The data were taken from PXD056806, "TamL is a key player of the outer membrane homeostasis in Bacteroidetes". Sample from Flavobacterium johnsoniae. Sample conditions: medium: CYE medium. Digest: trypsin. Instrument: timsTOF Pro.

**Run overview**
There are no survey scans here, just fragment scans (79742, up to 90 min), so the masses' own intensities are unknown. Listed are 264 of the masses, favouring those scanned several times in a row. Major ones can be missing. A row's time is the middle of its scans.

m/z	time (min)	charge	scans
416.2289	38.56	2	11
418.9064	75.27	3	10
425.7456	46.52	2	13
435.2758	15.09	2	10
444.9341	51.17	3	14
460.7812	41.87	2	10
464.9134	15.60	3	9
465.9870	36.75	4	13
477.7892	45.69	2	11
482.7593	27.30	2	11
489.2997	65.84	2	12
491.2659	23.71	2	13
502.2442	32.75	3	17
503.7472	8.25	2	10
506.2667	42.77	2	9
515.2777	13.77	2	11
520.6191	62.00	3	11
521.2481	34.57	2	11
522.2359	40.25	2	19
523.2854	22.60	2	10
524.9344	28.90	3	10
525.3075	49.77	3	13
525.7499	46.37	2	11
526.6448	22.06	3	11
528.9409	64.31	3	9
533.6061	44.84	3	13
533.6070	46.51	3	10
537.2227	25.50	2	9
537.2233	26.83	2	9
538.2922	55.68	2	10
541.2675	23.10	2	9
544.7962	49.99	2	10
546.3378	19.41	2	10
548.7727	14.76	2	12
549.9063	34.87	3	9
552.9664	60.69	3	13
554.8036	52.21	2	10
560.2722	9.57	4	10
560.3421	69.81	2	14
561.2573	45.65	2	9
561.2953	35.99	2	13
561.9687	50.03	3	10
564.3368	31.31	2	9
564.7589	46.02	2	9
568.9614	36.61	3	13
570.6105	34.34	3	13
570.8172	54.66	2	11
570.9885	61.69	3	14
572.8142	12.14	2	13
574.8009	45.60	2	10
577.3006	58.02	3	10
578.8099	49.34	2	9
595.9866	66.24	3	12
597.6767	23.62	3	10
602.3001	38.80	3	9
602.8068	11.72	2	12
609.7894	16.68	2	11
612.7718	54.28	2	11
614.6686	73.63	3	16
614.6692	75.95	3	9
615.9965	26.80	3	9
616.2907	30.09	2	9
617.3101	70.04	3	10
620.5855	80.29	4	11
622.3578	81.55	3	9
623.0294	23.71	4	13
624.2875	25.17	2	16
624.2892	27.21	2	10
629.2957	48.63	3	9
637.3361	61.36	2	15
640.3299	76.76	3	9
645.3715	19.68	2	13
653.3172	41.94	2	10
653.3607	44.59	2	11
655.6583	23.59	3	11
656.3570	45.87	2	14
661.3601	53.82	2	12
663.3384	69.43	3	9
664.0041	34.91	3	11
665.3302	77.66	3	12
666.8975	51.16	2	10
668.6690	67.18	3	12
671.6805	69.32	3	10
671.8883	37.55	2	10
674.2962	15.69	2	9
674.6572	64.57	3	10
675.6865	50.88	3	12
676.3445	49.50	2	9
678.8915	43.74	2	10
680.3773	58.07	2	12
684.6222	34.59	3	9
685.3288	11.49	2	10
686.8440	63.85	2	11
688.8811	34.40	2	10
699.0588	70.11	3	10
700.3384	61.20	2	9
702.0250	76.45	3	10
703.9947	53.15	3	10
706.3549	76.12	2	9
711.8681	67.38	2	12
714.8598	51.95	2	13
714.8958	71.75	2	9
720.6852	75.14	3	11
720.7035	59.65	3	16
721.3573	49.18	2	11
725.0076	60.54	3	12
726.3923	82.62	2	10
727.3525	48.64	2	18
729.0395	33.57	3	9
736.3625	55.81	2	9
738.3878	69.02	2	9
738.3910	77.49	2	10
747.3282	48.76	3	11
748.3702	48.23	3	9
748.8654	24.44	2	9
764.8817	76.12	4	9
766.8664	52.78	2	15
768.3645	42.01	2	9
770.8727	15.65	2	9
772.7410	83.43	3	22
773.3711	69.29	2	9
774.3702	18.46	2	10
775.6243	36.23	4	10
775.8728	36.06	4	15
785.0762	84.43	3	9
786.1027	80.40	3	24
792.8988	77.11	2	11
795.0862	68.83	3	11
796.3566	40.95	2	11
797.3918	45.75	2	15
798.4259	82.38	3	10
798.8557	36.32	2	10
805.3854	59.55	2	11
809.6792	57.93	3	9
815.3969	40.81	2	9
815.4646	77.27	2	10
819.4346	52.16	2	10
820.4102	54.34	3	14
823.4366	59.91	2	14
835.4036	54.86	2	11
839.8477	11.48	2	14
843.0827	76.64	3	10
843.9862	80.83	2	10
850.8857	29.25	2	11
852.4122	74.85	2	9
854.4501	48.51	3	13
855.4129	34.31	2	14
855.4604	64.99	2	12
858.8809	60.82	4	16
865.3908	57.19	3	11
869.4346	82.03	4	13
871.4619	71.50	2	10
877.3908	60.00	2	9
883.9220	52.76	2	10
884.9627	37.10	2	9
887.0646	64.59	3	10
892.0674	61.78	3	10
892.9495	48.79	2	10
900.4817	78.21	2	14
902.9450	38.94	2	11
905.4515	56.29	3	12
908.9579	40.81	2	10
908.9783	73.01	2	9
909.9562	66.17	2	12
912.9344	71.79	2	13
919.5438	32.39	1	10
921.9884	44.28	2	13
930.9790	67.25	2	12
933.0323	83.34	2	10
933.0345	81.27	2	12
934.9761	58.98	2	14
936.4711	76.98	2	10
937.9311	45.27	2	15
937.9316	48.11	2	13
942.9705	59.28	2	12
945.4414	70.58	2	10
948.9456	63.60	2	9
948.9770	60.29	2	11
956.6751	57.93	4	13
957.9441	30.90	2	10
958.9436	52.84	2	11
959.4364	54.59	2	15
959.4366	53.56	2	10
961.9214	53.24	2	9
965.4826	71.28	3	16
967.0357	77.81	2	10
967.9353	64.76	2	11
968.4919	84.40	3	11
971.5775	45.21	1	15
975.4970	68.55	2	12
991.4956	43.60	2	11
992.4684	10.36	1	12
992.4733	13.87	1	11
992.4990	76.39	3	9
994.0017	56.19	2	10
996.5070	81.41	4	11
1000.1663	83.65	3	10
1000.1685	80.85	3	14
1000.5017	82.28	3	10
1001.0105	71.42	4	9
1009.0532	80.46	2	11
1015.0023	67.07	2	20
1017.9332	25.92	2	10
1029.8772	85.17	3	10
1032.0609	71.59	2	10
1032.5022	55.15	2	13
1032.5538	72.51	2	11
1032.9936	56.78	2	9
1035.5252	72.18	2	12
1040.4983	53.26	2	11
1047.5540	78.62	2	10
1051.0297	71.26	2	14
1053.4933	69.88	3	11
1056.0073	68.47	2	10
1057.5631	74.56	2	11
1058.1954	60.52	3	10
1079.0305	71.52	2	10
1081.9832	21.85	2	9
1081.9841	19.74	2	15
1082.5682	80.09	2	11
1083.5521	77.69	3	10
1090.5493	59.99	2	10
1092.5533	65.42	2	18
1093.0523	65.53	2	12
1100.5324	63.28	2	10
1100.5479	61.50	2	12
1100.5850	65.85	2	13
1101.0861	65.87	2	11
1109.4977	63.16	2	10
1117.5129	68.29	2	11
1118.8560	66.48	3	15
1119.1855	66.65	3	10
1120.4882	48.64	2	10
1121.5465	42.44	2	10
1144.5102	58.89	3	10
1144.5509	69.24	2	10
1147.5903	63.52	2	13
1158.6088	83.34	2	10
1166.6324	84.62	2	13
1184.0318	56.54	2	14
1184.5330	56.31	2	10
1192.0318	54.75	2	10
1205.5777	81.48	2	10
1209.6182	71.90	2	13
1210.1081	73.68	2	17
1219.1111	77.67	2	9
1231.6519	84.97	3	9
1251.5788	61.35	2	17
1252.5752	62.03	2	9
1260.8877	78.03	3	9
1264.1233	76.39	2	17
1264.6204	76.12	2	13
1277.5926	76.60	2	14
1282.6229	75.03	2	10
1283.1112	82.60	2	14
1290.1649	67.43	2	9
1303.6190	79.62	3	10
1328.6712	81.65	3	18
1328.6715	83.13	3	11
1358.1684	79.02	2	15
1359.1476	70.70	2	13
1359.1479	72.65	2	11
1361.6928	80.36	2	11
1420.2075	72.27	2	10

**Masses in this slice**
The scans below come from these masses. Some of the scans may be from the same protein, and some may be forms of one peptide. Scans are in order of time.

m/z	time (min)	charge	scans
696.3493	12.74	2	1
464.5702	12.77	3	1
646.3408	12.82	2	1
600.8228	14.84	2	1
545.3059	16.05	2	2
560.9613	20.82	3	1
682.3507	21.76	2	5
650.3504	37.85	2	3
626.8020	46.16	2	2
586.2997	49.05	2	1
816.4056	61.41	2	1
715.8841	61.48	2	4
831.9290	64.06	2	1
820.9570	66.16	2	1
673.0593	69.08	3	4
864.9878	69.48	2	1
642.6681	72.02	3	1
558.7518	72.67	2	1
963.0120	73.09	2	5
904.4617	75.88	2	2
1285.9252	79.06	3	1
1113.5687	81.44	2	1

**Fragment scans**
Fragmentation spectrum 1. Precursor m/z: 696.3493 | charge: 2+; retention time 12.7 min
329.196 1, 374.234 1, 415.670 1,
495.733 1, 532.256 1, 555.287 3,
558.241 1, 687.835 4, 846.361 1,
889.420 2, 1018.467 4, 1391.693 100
Ranked matches: {"TARPEGYNENIK": "90%"}
Source protein: SusC-like TonB-dependent receptor (Fjoh_1405, A5FK31)
Peak assignments: b3 = 329.20, y3 = 374.23, y9++ = 532.26, b5 = 555.29, b10-NH3++ = 558.24, precursor-NH3++ = 687.84, b8 = 889.42, b9 = 1018.47, precursor = 1391.69

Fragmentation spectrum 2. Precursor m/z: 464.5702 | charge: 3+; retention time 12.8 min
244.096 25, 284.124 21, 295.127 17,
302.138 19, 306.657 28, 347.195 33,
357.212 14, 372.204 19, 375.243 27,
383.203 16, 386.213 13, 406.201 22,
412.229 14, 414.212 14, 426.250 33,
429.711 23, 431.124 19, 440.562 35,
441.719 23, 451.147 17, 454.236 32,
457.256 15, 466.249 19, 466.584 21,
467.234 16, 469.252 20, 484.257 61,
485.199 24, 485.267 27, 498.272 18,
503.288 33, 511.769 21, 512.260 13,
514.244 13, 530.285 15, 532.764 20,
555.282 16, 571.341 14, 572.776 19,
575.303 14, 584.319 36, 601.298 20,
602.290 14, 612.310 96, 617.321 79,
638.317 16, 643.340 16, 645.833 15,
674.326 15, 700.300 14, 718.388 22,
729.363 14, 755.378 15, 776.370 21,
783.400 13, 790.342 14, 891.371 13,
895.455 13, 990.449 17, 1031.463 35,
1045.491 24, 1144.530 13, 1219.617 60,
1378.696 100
Ranked matches: {"TARPEGYNENIK": "99%"}
Source protein: SusC-like TonB-dependent receptor (Fjoh_1405, A5FK31)
Peak assignments: int PEG = 284.12, b6++ = 306.66, y3-NH3 = 357.21, int RPE = 383.20, b4 = 426.25, y4-H2O = 485.27, y4 = 503.29, b5 = 555.28, a6 = 584.32, y10-H2O++ = 601.30, b6 = 612.31, y5 = 617.32, y11++ = 645.83, y9-H2O = 1045.49, y10 = 1219.62

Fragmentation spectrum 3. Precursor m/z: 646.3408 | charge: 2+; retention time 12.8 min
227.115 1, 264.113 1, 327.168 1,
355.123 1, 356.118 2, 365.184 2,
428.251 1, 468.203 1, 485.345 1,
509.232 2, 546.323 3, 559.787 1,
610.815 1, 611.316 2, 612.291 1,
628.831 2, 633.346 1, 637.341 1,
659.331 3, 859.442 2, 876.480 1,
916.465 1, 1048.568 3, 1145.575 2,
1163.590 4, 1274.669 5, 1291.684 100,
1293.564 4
Ranked matches: {"KDATGSVSQISAK": "90%"}
Source protein: SusC-like TonB-dependent receptor (Fjoh_1405, A5FK31)
Peak assignments: y5 = 546.32, y6 = 633.35, precursor-H2O++ = 637.34, b7 = 659.33, y9-NH3 = 859.44, y9 = 876.48, y11 = 1048.57, b12 = 1145.58, y12 = 1163.59, precursor = 1291.68

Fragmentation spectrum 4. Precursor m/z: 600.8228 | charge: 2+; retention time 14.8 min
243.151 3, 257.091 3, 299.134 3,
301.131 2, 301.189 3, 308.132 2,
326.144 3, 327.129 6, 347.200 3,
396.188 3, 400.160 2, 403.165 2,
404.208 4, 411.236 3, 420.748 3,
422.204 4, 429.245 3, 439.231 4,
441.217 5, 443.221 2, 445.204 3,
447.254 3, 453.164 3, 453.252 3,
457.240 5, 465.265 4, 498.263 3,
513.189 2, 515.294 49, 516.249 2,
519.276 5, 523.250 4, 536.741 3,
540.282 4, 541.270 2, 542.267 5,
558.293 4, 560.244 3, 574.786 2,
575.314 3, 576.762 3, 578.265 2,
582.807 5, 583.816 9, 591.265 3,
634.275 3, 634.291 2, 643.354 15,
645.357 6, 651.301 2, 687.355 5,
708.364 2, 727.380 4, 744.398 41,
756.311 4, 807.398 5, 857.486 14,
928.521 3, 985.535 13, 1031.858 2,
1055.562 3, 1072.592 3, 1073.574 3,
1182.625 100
Ranked matches: {"QSGALTQPAATR": "99%"}
Source protein: SusC-like TonB-dependent receptor (Fjoh_1405, A5FK31)
Peak assignments: b4-H2O = 326.14, b4-NH3 = 327.13, y3 = 347.20, y8++ = 429.25, b5-H2O = 439.23, b5 = 457.24, y5-NH3 = 498.26, y5 = 515.29, b6-H2O = 540.28, b6-NH3 = 541.27, b6 = 558.29, y6 = 643.35, y7-NH3 = 727.38, y7 = 744.40, y8 = 857.49, y9 = 928.52, y10 = 985.54, y11-NH3 = 1055.56, y11 = 1072.59

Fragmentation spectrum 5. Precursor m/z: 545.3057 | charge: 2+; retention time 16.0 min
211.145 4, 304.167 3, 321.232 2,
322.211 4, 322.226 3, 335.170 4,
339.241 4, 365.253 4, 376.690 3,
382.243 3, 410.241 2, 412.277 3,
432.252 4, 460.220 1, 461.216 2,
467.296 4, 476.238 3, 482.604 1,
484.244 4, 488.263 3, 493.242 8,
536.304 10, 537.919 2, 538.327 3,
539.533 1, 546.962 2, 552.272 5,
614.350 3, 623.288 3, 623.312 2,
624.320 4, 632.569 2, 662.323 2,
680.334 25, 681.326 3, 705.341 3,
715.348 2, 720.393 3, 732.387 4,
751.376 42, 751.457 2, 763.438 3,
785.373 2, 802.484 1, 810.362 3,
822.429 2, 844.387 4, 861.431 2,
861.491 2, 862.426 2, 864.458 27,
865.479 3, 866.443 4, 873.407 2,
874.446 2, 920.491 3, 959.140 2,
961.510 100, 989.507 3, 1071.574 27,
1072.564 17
Ranked matches: {"KPIAGAYVDR": "99%"}
Source protein: SusC-like TonB-dependent receptor (Fjoh_1405, A5FK31)
Peak assignments: int PI = 211.15, b3-H2O = 321.23, b3-NH3 = 322.21, b3 = 339.24, int PIAGA = 410.24, b5 = 467.30, precursor-H2O++ = 536.30, b6 = 538.33, y4 = 552.27, y5 = 623.31, y6-H2O = 662.32, y6 = 680.33, y7 = 751.38, y8 = 864.46, y9 = 961.51

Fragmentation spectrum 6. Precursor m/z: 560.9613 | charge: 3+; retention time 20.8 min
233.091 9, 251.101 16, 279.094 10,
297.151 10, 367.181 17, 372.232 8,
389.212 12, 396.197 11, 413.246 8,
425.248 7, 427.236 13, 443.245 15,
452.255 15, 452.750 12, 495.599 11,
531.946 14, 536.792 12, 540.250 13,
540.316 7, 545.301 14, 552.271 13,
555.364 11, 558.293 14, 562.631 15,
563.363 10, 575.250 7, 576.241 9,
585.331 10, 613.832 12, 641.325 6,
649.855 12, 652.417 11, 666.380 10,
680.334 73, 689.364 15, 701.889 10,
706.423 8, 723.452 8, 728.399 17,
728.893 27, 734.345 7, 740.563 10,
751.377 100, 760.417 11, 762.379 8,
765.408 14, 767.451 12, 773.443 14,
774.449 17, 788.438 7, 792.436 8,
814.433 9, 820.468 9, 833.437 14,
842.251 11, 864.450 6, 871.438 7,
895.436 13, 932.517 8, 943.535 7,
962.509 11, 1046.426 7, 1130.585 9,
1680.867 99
Against scan 5, the neutral mass is about 591.27 Da heavier. The peaks in common include that scan's y4, y6, y7 and y8.
Ranked matches: {"YDANKKPIAGAYVDR": "99%"}
Source protein: SusC-like TonB-dependent receptor (Fjoh_1405, A5FK31)
Peak assignments: a2 = 251.10, b2 = 279.09, y7-H2O++ = 367.18, y3 = 389.21, y10-NH3++ = 536.79, y10++ = 545.30, y4 = 552.27, b5-NH3 = 575.25, y12++ = 666.38, y6 = 680.33, y13++ = 701.89, y7-NH3 = 734.35, y7 = 751.38, y8 = 864.45, precursor = 1680.87

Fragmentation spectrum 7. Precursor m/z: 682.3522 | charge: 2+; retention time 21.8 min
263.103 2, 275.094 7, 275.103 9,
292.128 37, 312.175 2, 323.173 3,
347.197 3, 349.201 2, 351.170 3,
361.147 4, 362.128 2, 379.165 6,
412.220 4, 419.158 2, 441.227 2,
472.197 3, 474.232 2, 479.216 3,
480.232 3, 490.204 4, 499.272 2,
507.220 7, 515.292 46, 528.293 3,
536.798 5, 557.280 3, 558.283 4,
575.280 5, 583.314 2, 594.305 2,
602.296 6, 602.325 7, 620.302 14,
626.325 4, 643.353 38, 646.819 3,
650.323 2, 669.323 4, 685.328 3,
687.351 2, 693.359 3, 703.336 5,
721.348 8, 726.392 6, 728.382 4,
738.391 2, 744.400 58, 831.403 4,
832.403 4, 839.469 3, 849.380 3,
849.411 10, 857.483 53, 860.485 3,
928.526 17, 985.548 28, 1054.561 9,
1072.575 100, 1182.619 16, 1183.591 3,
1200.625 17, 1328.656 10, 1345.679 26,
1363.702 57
Relative to scan 4, the neutral mass is about 163.06 Da heavier. Recurring here: scan 4's y3, y5, y6, y7, y8, y9, y10 and y11. Shifted by that mass: that scan's b5 to 620.30 (b6 here), b6 to 721.35 (b7 here).
Ranked matches: {"YQSGALTQPAATR": "99%"}
Source protein: SusC-like TonB-dependent receptor (Fjoh_1405, A5FK31)
Peak assignments: b2-NH3 = 275.10, b2 = 292.13, y3 = 347.20, a3 = 351.17, b3-H2O = 361.15, b3-NH3 = 362.13, b3 = 379.17, b4-NH3 = 419.16, b5 = 507.22, y5 = 515.29, y11++ = 536.80, b6-H2O = 602.30, b6 = 620.30, y6-NH3 = 626.33, y6 = 643.35, a7 = 693.36, b7-H2O = 703.34, b7 = 721.35, y7-H2O = 726.39, y7 = 744.40, b8-H2O = 831.40, y8-H2O = 839.47, b8 = 849.41, y8 = 857.48, y9 = 928.53, y10 = 985.55, y11-H2O = 1054.56, y11 = 1072.58, y12-H2O = 1182.62, y12-NH3 = 1183.59, y12 = 1200.63, precursor = 1363.70

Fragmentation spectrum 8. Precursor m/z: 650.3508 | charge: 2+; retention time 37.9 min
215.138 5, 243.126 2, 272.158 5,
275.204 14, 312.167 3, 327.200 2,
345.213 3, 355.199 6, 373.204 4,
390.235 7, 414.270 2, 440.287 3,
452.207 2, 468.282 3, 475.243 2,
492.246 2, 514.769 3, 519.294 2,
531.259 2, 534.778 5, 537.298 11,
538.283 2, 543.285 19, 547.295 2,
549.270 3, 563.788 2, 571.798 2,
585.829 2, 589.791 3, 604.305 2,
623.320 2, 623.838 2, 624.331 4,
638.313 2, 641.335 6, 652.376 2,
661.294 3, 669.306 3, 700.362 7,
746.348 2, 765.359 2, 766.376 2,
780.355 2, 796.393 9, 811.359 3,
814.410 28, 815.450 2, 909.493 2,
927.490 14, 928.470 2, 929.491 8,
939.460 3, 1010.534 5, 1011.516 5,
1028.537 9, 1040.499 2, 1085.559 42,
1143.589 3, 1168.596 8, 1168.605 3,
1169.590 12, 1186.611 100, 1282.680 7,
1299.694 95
Ranked matches: {"ITGTLNYFDKK": "50%", "ITGTINYFDKK": "50%"}
These differ only by I and L, which have the same mass.
Source protein: SusC-like TonB-dependent receptor (Fjoh_1405, A5FK31)
Peak assignments, taking the likeliest candidate: b2 = 215.14, b3 = 272.16, y2 = 275.20, a4 = 345.21, b4-H2O = 355.20, b4 = 373.20, y3 = 390.24, b5-H2O = 468.28, int TLNY = 492.25, y8++ = 514.77, y4-H2O = 519.29, y9-NH3++ = 534.78, y4 = 537.30, y9++ = 543.29, precursor-H2O++ = 641.34, y5 = 700.36, y6-H2O = 796.39, y6 = 814.41, y7-H2O = 909.49, y7 = 927.49, y8-H2O = 1010.53, y8-NH3 = 1011.52, y8 = 1028.54, y9 = 1085.56, y10-H2O = 1168.60, y10-NH3 = 1169.59, y10 = 1186.61, precursor = 1299.69

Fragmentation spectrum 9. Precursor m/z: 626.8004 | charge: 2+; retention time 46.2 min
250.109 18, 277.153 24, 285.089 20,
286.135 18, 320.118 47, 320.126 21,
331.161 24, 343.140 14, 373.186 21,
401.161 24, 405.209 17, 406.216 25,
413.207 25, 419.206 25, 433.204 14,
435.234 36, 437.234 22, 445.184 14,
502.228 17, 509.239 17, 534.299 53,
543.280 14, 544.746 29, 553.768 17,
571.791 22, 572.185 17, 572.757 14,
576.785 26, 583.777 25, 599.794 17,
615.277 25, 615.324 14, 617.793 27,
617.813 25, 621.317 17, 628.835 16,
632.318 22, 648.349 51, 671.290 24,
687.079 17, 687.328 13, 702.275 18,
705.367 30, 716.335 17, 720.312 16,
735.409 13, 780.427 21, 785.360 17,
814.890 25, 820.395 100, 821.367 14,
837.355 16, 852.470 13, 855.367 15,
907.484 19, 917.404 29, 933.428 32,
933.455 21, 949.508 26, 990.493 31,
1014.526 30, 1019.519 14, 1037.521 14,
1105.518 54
Ranked matches: {"FN[Deamidated]GIDGNVYPR": "99%"}
Source protein: SusC-like TonB-dependent receptor (Fjoh_1405, A5FK31)
Peak assignments: b3 = 320.13, a4 = 405.21, b4 = 433.20, y3 = 435.23, y4 = 534.30, y10-NH3++ = 544.75, precursor-H2O++ = 617.79, y5 = 648.35, b7-NH3 = 702.28, y6 = 705.37, y7 = 820.40, y9 = 990.49, y10 = 1105.52

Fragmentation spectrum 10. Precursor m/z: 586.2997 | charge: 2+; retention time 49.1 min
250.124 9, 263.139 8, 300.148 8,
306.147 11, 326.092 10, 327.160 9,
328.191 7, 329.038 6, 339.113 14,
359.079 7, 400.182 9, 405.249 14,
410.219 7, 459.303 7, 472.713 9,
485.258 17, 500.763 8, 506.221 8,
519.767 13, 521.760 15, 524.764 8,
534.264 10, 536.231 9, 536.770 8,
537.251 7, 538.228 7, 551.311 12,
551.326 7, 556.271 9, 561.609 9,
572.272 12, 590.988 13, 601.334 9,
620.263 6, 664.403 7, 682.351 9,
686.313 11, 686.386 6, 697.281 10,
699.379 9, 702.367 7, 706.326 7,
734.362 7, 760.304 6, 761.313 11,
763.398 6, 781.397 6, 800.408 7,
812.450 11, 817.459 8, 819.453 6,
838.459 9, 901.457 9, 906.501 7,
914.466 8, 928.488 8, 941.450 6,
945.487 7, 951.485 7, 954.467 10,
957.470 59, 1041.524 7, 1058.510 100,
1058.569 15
Ranked matches: {"ITGTLNYFDK": "50%", "ITGTINYFDK": "50%"}
These differ only by I and L, which have the same mass.
Source protein: SusC-like TonB-dependent receptor (Fjoh_1405, A5FK31)
Peak assignments, taking the likeliest candidate: y4 = 572.27, y5 = 686.31, b7 = 763.40, y8 = 957.47, y9 = 1058.51

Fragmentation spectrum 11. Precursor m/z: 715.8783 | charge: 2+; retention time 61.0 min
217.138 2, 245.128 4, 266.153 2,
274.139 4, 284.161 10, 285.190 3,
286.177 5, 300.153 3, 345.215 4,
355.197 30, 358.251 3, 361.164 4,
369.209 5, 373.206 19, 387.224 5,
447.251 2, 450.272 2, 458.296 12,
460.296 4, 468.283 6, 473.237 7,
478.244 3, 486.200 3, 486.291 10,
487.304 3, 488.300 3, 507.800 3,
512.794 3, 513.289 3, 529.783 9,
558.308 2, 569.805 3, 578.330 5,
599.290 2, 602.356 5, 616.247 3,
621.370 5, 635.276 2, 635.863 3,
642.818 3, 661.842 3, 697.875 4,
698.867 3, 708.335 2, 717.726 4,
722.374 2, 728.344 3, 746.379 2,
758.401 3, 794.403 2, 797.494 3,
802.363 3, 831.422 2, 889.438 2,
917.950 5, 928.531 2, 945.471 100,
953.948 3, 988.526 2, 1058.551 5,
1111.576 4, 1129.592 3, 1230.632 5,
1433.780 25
Ranked matches: {"VTTAIPMDAALEAK": "90%"}
Source protein: ATP synthase subunit delta (atpH, A5FL33)
Peak assignments: int TTA = 274.14, b3-H2O = 284.16, int TAI = 286.18, a4 = 345.22, b4-H2O = 355.20, b4 = 373.21, int TTAI = 387.22, a5 = 458.30, b5-H2O = 468.28, y9++ = 473.24, int PMDAA = 486.20, b5 = 486.29, y10++ = 529.78, y6 = 602.36, y9 = 945.47, y10 = 1058.55, y11-H2O = 1111.58, y11 = 1129.59, y12 = 1230.63

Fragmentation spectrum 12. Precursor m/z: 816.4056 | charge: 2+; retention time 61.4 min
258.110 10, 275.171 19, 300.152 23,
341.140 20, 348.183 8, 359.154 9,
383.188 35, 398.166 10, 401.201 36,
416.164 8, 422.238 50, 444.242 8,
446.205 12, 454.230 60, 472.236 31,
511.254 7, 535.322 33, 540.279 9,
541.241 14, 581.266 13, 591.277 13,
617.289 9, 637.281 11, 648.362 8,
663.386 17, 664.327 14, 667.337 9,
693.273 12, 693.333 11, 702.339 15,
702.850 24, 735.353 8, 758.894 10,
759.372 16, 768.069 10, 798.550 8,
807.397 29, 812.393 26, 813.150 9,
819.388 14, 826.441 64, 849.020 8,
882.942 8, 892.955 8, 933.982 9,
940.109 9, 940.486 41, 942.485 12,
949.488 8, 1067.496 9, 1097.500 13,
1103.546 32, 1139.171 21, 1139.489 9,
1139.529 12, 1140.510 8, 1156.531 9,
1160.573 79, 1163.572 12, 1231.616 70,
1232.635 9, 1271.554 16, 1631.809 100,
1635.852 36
Ranked matches: {"IDATAGYNYQLFQK": "50%", "LDATAGYNYQLFQK": "50%"}
These differ only by I and L, which have the same mass.
Source protein: SusC-like TonB-dependent receptor (Fjoh_1405, A5FK31)
Peak assignments, taking the likeliest candidate: y2 = 275.17, b3 = 300.15, int DATA = 359.15, b4-H2O = 383.19, b4 = 401.20, y3 = 422.24, a5 = 444.24, b5-H2O = 454.23, b5 = 472.24, b6-H2O = 511.25, y4 = 535.32, y5 = 663.39, y12-H2O++ = 693.33, y12++ = 702.34, precursor-H2O++ = 807.40, y6 = 826.44, y7 = 940.49, b10 = 1097.50, y8 = 1103.55, y9 = 1160.57, y10 = 1231.62, precursor = 1631.81

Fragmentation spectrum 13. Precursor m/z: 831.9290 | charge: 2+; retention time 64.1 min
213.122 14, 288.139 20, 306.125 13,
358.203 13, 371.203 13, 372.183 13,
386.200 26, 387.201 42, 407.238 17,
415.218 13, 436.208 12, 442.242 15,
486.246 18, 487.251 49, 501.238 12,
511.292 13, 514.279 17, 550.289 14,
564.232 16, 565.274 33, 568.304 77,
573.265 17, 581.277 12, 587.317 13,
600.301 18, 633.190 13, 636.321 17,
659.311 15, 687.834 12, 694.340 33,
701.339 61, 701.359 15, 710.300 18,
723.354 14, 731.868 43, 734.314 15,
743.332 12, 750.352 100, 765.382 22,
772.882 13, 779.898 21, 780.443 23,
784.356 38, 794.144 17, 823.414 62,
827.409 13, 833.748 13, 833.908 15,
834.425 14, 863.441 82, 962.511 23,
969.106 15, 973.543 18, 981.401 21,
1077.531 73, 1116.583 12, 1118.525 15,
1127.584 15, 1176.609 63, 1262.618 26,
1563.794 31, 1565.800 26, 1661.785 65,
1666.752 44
Ranked matches: {"TVANTVDVLNADQFR": "99%"}
Source protein: SusC-like TonB-dependent receptor (Fjoh_1405, A5FK31)
Peak assignments: b4 = 386.20, int TVDV = 415.22, b5 = 487.25, y4 = 565.27, b6-H2O = 568.30, y5 = 636.32, y12-NH3++ = 687.83, b7 = 701.34, y13-NH3++ = 723.35, y13++ = 731.87, y6 = 750.35, y14-NH3++ = 772.88, precursor-NH3++ = 823.41, y7 = 863.44, y8 = 962.51, y9 = 1077.53, y10 = 1176.61

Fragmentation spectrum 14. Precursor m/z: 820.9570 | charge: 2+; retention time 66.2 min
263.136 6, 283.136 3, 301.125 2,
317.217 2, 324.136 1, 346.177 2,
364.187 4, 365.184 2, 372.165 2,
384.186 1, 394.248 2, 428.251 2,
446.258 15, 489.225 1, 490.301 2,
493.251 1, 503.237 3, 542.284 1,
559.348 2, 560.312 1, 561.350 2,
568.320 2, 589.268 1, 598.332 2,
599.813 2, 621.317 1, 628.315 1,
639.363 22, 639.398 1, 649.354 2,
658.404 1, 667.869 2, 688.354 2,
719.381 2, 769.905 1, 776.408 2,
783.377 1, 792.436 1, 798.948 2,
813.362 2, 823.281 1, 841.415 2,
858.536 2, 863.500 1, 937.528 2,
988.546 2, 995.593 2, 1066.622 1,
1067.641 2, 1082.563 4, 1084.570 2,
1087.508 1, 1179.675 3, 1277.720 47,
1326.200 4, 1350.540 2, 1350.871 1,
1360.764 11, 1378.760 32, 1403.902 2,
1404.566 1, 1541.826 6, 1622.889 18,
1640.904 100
Ranked matches: {"VYTPNAHTVVIELGK": "99%"}
Source protein: Large ribosomal subunit protein bL25 (rplY, A5FKV4)
Peak assignments: b2 = 263.14, y3 = 317.22, b3-H2O = 346.18, b3 = 364.19, int TPNA = 384.19, y4-H2O = 428.25, y4 = 446.26, y5 = 559.35, b11++ = 598.33, b6-H2O = 628.32, y12++ = 639.36, y6 = 658.40, b13++ = 719.38, b7 = 783.38, y8 = 858.54, y9 = 995.59, y10 = 1066.62, b10 = 1082.56, y12 = 1277.72, y13-H2O = 1360.76, y13 = 1378.76, y14 = 1541.83, precursor = 1640.90

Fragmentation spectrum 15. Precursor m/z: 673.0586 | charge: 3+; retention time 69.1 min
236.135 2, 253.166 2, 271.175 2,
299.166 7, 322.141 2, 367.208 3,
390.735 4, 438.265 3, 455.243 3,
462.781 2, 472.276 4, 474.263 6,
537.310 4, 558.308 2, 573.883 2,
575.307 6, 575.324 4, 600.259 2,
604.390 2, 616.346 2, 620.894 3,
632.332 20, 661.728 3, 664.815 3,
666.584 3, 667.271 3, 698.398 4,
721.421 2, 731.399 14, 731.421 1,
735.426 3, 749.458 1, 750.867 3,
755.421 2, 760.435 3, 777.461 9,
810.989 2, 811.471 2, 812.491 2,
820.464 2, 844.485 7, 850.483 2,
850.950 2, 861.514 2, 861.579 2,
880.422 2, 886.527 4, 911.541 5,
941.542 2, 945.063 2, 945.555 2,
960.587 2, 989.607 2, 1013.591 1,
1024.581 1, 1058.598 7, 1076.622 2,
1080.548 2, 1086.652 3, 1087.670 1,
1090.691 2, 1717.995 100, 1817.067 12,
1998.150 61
Ranked matches: none found
Part of the spectrum fits: QAVPLIRPEAPIVGTGLER (3+), giving y4 = 474.26, y6 = 632.33, y7 = 731.40, y8 = 844.49, y9 = 941.54, y16 = 1718.00, y17 = 1817.07

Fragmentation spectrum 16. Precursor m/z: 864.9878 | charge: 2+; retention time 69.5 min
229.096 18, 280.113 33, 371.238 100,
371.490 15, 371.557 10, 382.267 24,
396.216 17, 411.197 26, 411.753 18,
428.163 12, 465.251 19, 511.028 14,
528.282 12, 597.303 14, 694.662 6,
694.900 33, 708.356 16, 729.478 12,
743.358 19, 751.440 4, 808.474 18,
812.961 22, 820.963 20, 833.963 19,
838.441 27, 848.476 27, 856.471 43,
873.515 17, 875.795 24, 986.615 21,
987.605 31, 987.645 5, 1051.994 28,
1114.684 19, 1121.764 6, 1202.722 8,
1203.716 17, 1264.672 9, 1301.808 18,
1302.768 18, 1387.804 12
Ranked matches: {"NNISVSGALFNKLPVR": "70%"}
Source protein: SusC-like TonB-dependent receptor (Fjoh_1405, A5FK31), if the peptide is right
Peak assignments: b2 = 229.10, y3 = 371.24, b4-H2O = 411.20, b5 = 528.28, b6-H2O = 597.30, b8 = 743.36, b9-H2O = 838.44, precursor-NH3++ = 856.47, y7 = 873.52, y8 = 986.62, y10 = 1114.68, y13 = 1387.80

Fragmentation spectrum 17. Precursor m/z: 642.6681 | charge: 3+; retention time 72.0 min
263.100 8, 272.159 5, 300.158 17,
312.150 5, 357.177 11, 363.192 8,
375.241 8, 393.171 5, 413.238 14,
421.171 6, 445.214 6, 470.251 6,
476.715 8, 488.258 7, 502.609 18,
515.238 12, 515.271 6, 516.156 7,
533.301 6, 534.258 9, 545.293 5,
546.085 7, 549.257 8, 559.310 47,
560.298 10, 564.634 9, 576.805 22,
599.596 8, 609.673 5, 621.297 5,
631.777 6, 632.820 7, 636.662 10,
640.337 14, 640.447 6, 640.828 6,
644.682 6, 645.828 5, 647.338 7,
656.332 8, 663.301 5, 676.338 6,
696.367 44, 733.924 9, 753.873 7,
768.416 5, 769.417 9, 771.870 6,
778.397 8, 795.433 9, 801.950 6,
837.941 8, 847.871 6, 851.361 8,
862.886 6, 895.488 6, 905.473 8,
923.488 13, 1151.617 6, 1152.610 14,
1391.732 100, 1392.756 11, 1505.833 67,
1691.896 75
Ranked matches: {"SFN[Deamidated]AILQDIQVHPVTDK": "95%"}
Source protein: Large ribosomal subunit protein bL25 (rplY, A5FKV4)
Peak assignments: int FN[Deamidated] = 263.10, int LQD = 357.18, y3 = 363.19, int N[Deamidated]AIL = 413.24, b4 = 421.17, b5 = 534.26, y5 = 559.31, y15+++ = 564.63, precursor-H2O+++ = 636.66, y11++ = 640.34, b6 = 647.34, y6 = 696.37, y7-NH3 = 778.40, y7 = 795.43, y15-NH3++ = 837.94, y8-H2O = 905.47, y8 = 923.49, y10 = 1151.62, y12 = 1392.76, y13 = 1505.83, y15 = 1691.90

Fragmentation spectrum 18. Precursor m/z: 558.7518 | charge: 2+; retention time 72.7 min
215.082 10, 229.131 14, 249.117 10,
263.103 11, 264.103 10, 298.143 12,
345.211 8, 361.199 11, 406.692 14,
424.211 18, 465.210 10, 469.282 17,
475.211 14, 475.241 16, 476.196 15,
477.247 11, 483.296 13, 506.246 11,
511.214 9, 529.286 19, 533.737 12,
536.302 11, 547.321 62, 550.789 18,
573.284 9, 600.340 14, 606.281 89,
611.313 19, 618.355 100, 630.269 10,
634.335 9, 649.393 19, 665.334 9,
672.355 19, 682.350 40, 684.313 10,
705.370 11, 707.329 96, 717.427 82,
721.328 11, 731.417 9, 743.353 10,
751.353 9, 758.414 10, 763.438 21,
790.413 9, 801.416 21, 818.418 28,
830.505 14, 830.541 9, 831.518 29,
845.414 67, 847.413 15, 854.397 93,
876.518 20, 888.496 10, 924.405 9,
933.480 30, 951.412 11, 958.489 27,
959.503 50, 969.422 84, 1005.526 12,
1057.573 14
Ranked matches: {"FDFTMNWR": "99%"}
Source protein: SusC-like TonB-dependent receptor (Fjoh_1405, A5FK31)
Peak assignments: b2 = 263.10, y2 = 361.20, y3 = 475.24, b4 = 511.21, y4 = 606.28, y5 = 707.33, y6 = 854.40, y7-H2O = 951.41, y7 = 969.42
Probable second peptide in the scan: RPELDAYLVATSIAR (3+), giving y5 = 547.32, b5 = 611.31, y6 = 618.36, b6 = 682.35, y7 = 717.43, y8 = 830.51, b7 = 845.41, b9 = 1057.57

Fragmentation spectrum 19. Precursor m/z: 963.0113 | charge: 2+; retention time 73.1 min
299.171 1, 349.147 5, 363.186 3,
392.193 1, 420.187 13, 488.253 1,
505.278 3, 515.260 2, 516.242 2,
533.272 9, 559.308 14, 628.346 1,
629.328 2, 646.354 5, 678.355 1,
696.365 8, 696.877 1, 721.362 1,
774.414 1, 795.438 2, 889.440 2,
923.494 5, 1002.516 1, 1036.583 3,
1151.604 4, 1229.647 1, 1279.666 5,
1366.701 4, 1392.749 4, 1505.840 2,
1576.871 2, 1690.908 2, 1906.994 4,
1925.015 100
Against scan 17, the neutral mass is about 0.97 Da lighter. The peaks in common include scan 17's y3, y5, y6, y7, y8, y10, y12 and y13. Moved by the same mass: that scan's b4 to 420.19, b5 to 533.27, b6 to 646.35, y15 to 1690.91.
Ranked matches: {"SFNAILQDIQVHPVTDK": "99%"}
Source protein: Large ribosomal subunit protein bL25 (rplY, A5FKV4)
Peak assignments: int NAI = 299.17, b3 = 349.15, y3 = 363.19, a4 = 392.19, b4 = 420.19, a5 = 505.28, b5-H2O = 515.26, b5-NH3 = 516.24, b5 = 533.27, y5 = 559.31, b6-H2O = 628.35, b6-NH3 = 629.33, b6 = 646.35, y6-H2O = 678.36, y6 = 696.37, y12++ = 696.88, b7 = 774.41, y7 = 795.44, b8 = 889.44, y8 = 923.49, b9 = 1002.52, y9 = 1036.58, y10 = 1151.60, b11 = 1229.65, y11 = 1279.67, b12 = 1366.70, y12 = 1392.75, y13 = 1505.84, y14 = 1576.87, y15 = 1690.91, precursor = 1925.02

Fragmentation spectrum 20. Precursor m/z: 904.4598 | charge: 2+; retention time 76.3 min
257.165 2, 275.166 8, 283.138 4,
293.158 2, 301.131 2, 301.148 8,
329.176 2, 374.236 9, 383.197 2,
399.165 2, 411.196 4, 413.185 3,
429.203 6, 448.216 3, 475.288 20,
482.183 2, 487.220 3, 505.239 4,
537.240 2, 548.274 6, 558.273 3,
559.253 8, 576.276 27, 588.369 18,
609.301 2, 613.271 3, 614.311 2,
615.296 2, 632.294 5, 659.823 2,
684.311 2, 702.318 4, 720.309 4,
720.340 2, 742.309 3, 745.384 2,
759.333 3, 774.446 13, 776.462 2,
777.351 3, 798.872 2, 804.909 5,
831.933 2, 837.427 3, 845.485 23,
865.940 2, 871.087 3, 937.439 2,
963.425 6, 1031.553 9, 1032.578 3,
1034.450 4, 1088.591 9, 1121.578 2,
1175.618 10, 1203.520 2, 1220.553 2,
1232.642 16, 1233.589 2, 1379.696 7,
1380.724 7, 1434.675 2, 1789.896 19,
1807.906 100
Ranked matches: {"AGATQFGSGWAWLTVQK": "99%"}
Source protein: Superoxide dismutase (SAMN05444388_101812, A0A1M6Q1S0)
Peak assignments: y2 = 275.17, b4-H2O = 283.14, b4 = 301.15, y3 = 374.24, b5-H2O = 411.20, b5 = 429.20, int ATQF = 448.22, y4 = 475.29, b6-H2O = 558.27, b6-NH3 = 559.25, b6 = 576.28, y5 = 588.37, b7-H2O = 615.30, b8-H2O = 702.32, b8 = 720.34, y13-H2O++ = 745.38, b9-H2O = 759.33, y6 = 774.45, b9 = 777.35, y14++ = 804.91, y15-NH3++ = 831.93, y7 = 845.49, b10 = 963.43, y8 = 1031.55, b11 = 1034.45, y9 = 1088.59, y10 = 1175.62, b12-NH3 = 1203.52, b12 = 1220.55, y11 = 1232.64, y12 = 1379.70, b14 = 1434.68, precursor = 1807.91

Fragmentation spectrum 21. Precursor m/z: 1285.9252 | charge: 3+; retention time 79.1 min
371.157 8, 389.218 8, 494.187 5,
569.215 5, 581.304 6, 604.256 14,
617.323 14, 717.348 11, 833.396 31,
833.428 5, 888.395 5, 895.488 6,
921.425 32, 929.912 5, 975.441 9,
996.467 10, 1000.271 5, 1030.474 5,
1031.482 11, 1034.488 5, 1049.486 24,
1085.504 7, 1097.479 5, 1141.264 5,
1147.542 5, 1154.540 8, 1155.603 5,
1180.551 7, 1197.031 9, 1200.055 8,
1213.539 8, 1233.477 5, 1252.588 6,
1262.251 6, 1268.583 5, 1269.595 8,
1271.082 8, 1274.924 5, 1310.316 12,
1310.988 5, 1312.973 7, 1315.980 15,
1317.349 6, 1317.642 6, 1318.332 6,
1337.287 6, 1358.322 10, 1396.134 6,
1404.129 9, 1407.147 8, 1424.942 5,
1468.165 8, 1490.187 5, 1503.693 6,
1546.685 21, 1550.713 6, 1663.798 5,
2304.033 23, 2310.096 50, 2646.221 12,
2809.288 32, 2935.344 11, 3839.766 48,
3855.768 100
Ranked matches: {"QSTESALGFQPTAFSSGTWVNLGNYDTYTDDLQNK": "90%"}
Source protein: SusC-like TonB-dependent receptor (Fjoh_1405, A5FK31)
Peak assignments: y3 = 389.22, int NYDT = 494.19, b6 = 604.26, y5 = 617.32, b7 = 717.35, y7 = 833.40, b9 = 921.43, y8 = 996.47, b10-H2O = 1031.48, b10 = 1049.49, y22++ = 1269.60, y25++ = 1404.13, y26++ = 1468.17, y13 = 1546.69, y20 = 2304.03, b22 = 2310.10, y26 = 2935.34, precursor = 3855.77

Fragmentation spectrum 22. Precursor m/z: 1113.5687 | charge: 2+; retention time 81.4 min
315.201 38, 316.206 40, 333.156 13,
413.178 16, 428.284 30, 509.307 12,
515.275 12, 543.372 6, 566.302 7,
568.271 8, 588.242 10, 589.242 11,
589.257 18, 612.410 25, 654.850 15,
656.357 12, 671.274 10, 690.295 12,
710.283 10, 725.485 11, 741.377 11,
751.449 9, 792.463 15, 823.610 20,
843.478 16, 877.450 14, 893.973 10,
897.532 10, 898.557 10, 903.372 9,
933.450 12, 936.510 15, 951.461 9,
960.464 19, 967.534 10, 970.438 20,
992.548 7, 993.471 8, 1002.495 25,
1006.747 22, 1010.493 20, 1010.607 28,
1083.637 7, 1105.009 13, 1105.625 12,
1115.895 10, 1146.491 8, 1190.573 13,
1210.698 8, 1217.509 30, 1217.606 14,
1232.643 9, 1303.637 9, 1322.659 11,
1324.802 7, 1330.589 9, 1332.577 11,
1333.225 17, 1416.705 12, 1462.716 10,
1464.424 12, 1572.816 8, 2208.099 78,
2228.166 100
Ranked matches: {"YGGYFEWLEANGNIALLPAK": "45%", "YGGYFEWLEANGNLALLPAK": "45%"}
These differ only by I and L, which have the same mass.
Source protein: SusC-like TonB-dependent receptor (Fjoh_1405, A5FK31)
Peak assignments, taking the likeliest candidate: y3 = 315.20, y4 = 428.28, b5 = 588.24, y6 = 612.41, y7 = 725.49, b7 = 903.37, y10 = 1010.61, y12 = 1210.70, b11 = 1330.59

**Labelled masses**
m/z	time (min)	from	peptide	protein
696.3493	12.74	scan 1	TARPEGYNENIK	SusC-like TonB-dependent receptor (A5FK31)
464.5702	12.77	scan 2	TARPEGYNENIK	SusC-like TonB-dependent receptor (A5FK31)
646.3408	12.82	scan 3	KDATGSVSQISAK	SusC-like TonB-dependent receptor (A5FK31)
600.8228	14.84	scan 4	QSGALTQPAATR	SusC-like TonB-dependent receptor (A5FK31)
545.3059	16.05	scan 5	KPIAGAYVDR	SusC-like TonB-dependent receptor (A5FK31)
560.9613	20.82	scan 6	YDANKKPIAGAYVDR	SusC-like TonB-dependent receptor (A5FK31)
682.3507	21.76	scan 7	YQSGALTQPAATR	SusC-like TonB-dependent receptor (A5FK31)
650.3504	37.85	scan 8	ITGTLNYFDKK (I or L uncertain)	SusC-like TonB-dependent receptor (A5FK31)
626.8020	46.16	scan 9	FN[Deamidated]GIDGNVYPR	SusC-like TonB-dependent receptor (A5FK31)
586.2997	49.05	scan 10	ITGTLNYFDK (I or L uncertain)	SusC-like TonB-dependent receptor (A5FK31)
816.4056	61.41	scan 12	IDATAGYNYQLFQK (I or L uncertain)	SusC-like TonB-dependent receptor (A5FK31)
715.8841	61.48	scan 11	VTTAIPMDAALEAK	atpH
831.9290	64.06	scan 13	TVANTVDVLNADQFR	SusC-like TonB-dependent receptor (A5FK31)
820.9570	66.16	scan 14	VYTPNAHTVVIELGK	rplY
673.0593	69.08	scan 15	unassigned	-
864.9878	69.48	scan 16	NNISVSGALFNKLPVR (uncertain)	SusC-like TonB-dependent receptor (A5FK31), if the peptide is right
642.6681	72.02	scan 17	SFN[Deamidated]AILQDIQVHPVTDK	rplY
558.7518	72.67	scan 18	FDFTMNWR	SusC-like TonB-dependent receptor (A5FK31)
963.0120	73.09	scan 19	SFNAILQDIQVHPVTDK	rplY
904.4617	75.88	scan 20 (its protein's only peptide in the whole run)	AGATQFGSGWAWLTVQK	Superoxide dismutase (A0A1M6Q1S0) (rests on one peptide)
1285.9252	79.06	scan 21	QSTESALGFQPTAFSSGTWVNLGNYDTYTDDLQNK	SusC-like TonB-dependent receptor (A5FK31)
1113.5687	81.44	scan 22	YGGYFEWLEANGNIALLPAK (I or L uncertain)	SusC-like TonB-dependent receptor (A5FK31)

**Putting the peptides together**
- Scans 1, 2, 3, 4, 5, 6, 7, 8, 9, 10, 12, 13, 18, 21 and 22: 14 peptides of SusC-like TonB-dependent receptor (Fjoh_1405, A5FK31). These scans cover residues 117-129, 255-269, 395-414, 467-501, 518-531, 534-546, 662-673, 693-703, 810-824, 858-865 and 971-981 of its 993 residues. Scan 16 may belong here too.
- Scans 14, 17 and 19: 2 peptides of Large ribosomal subunit protein bL25 (rplY, A5FKV4). These scans cover residues 52-66 and 69-85 of its 203 residues.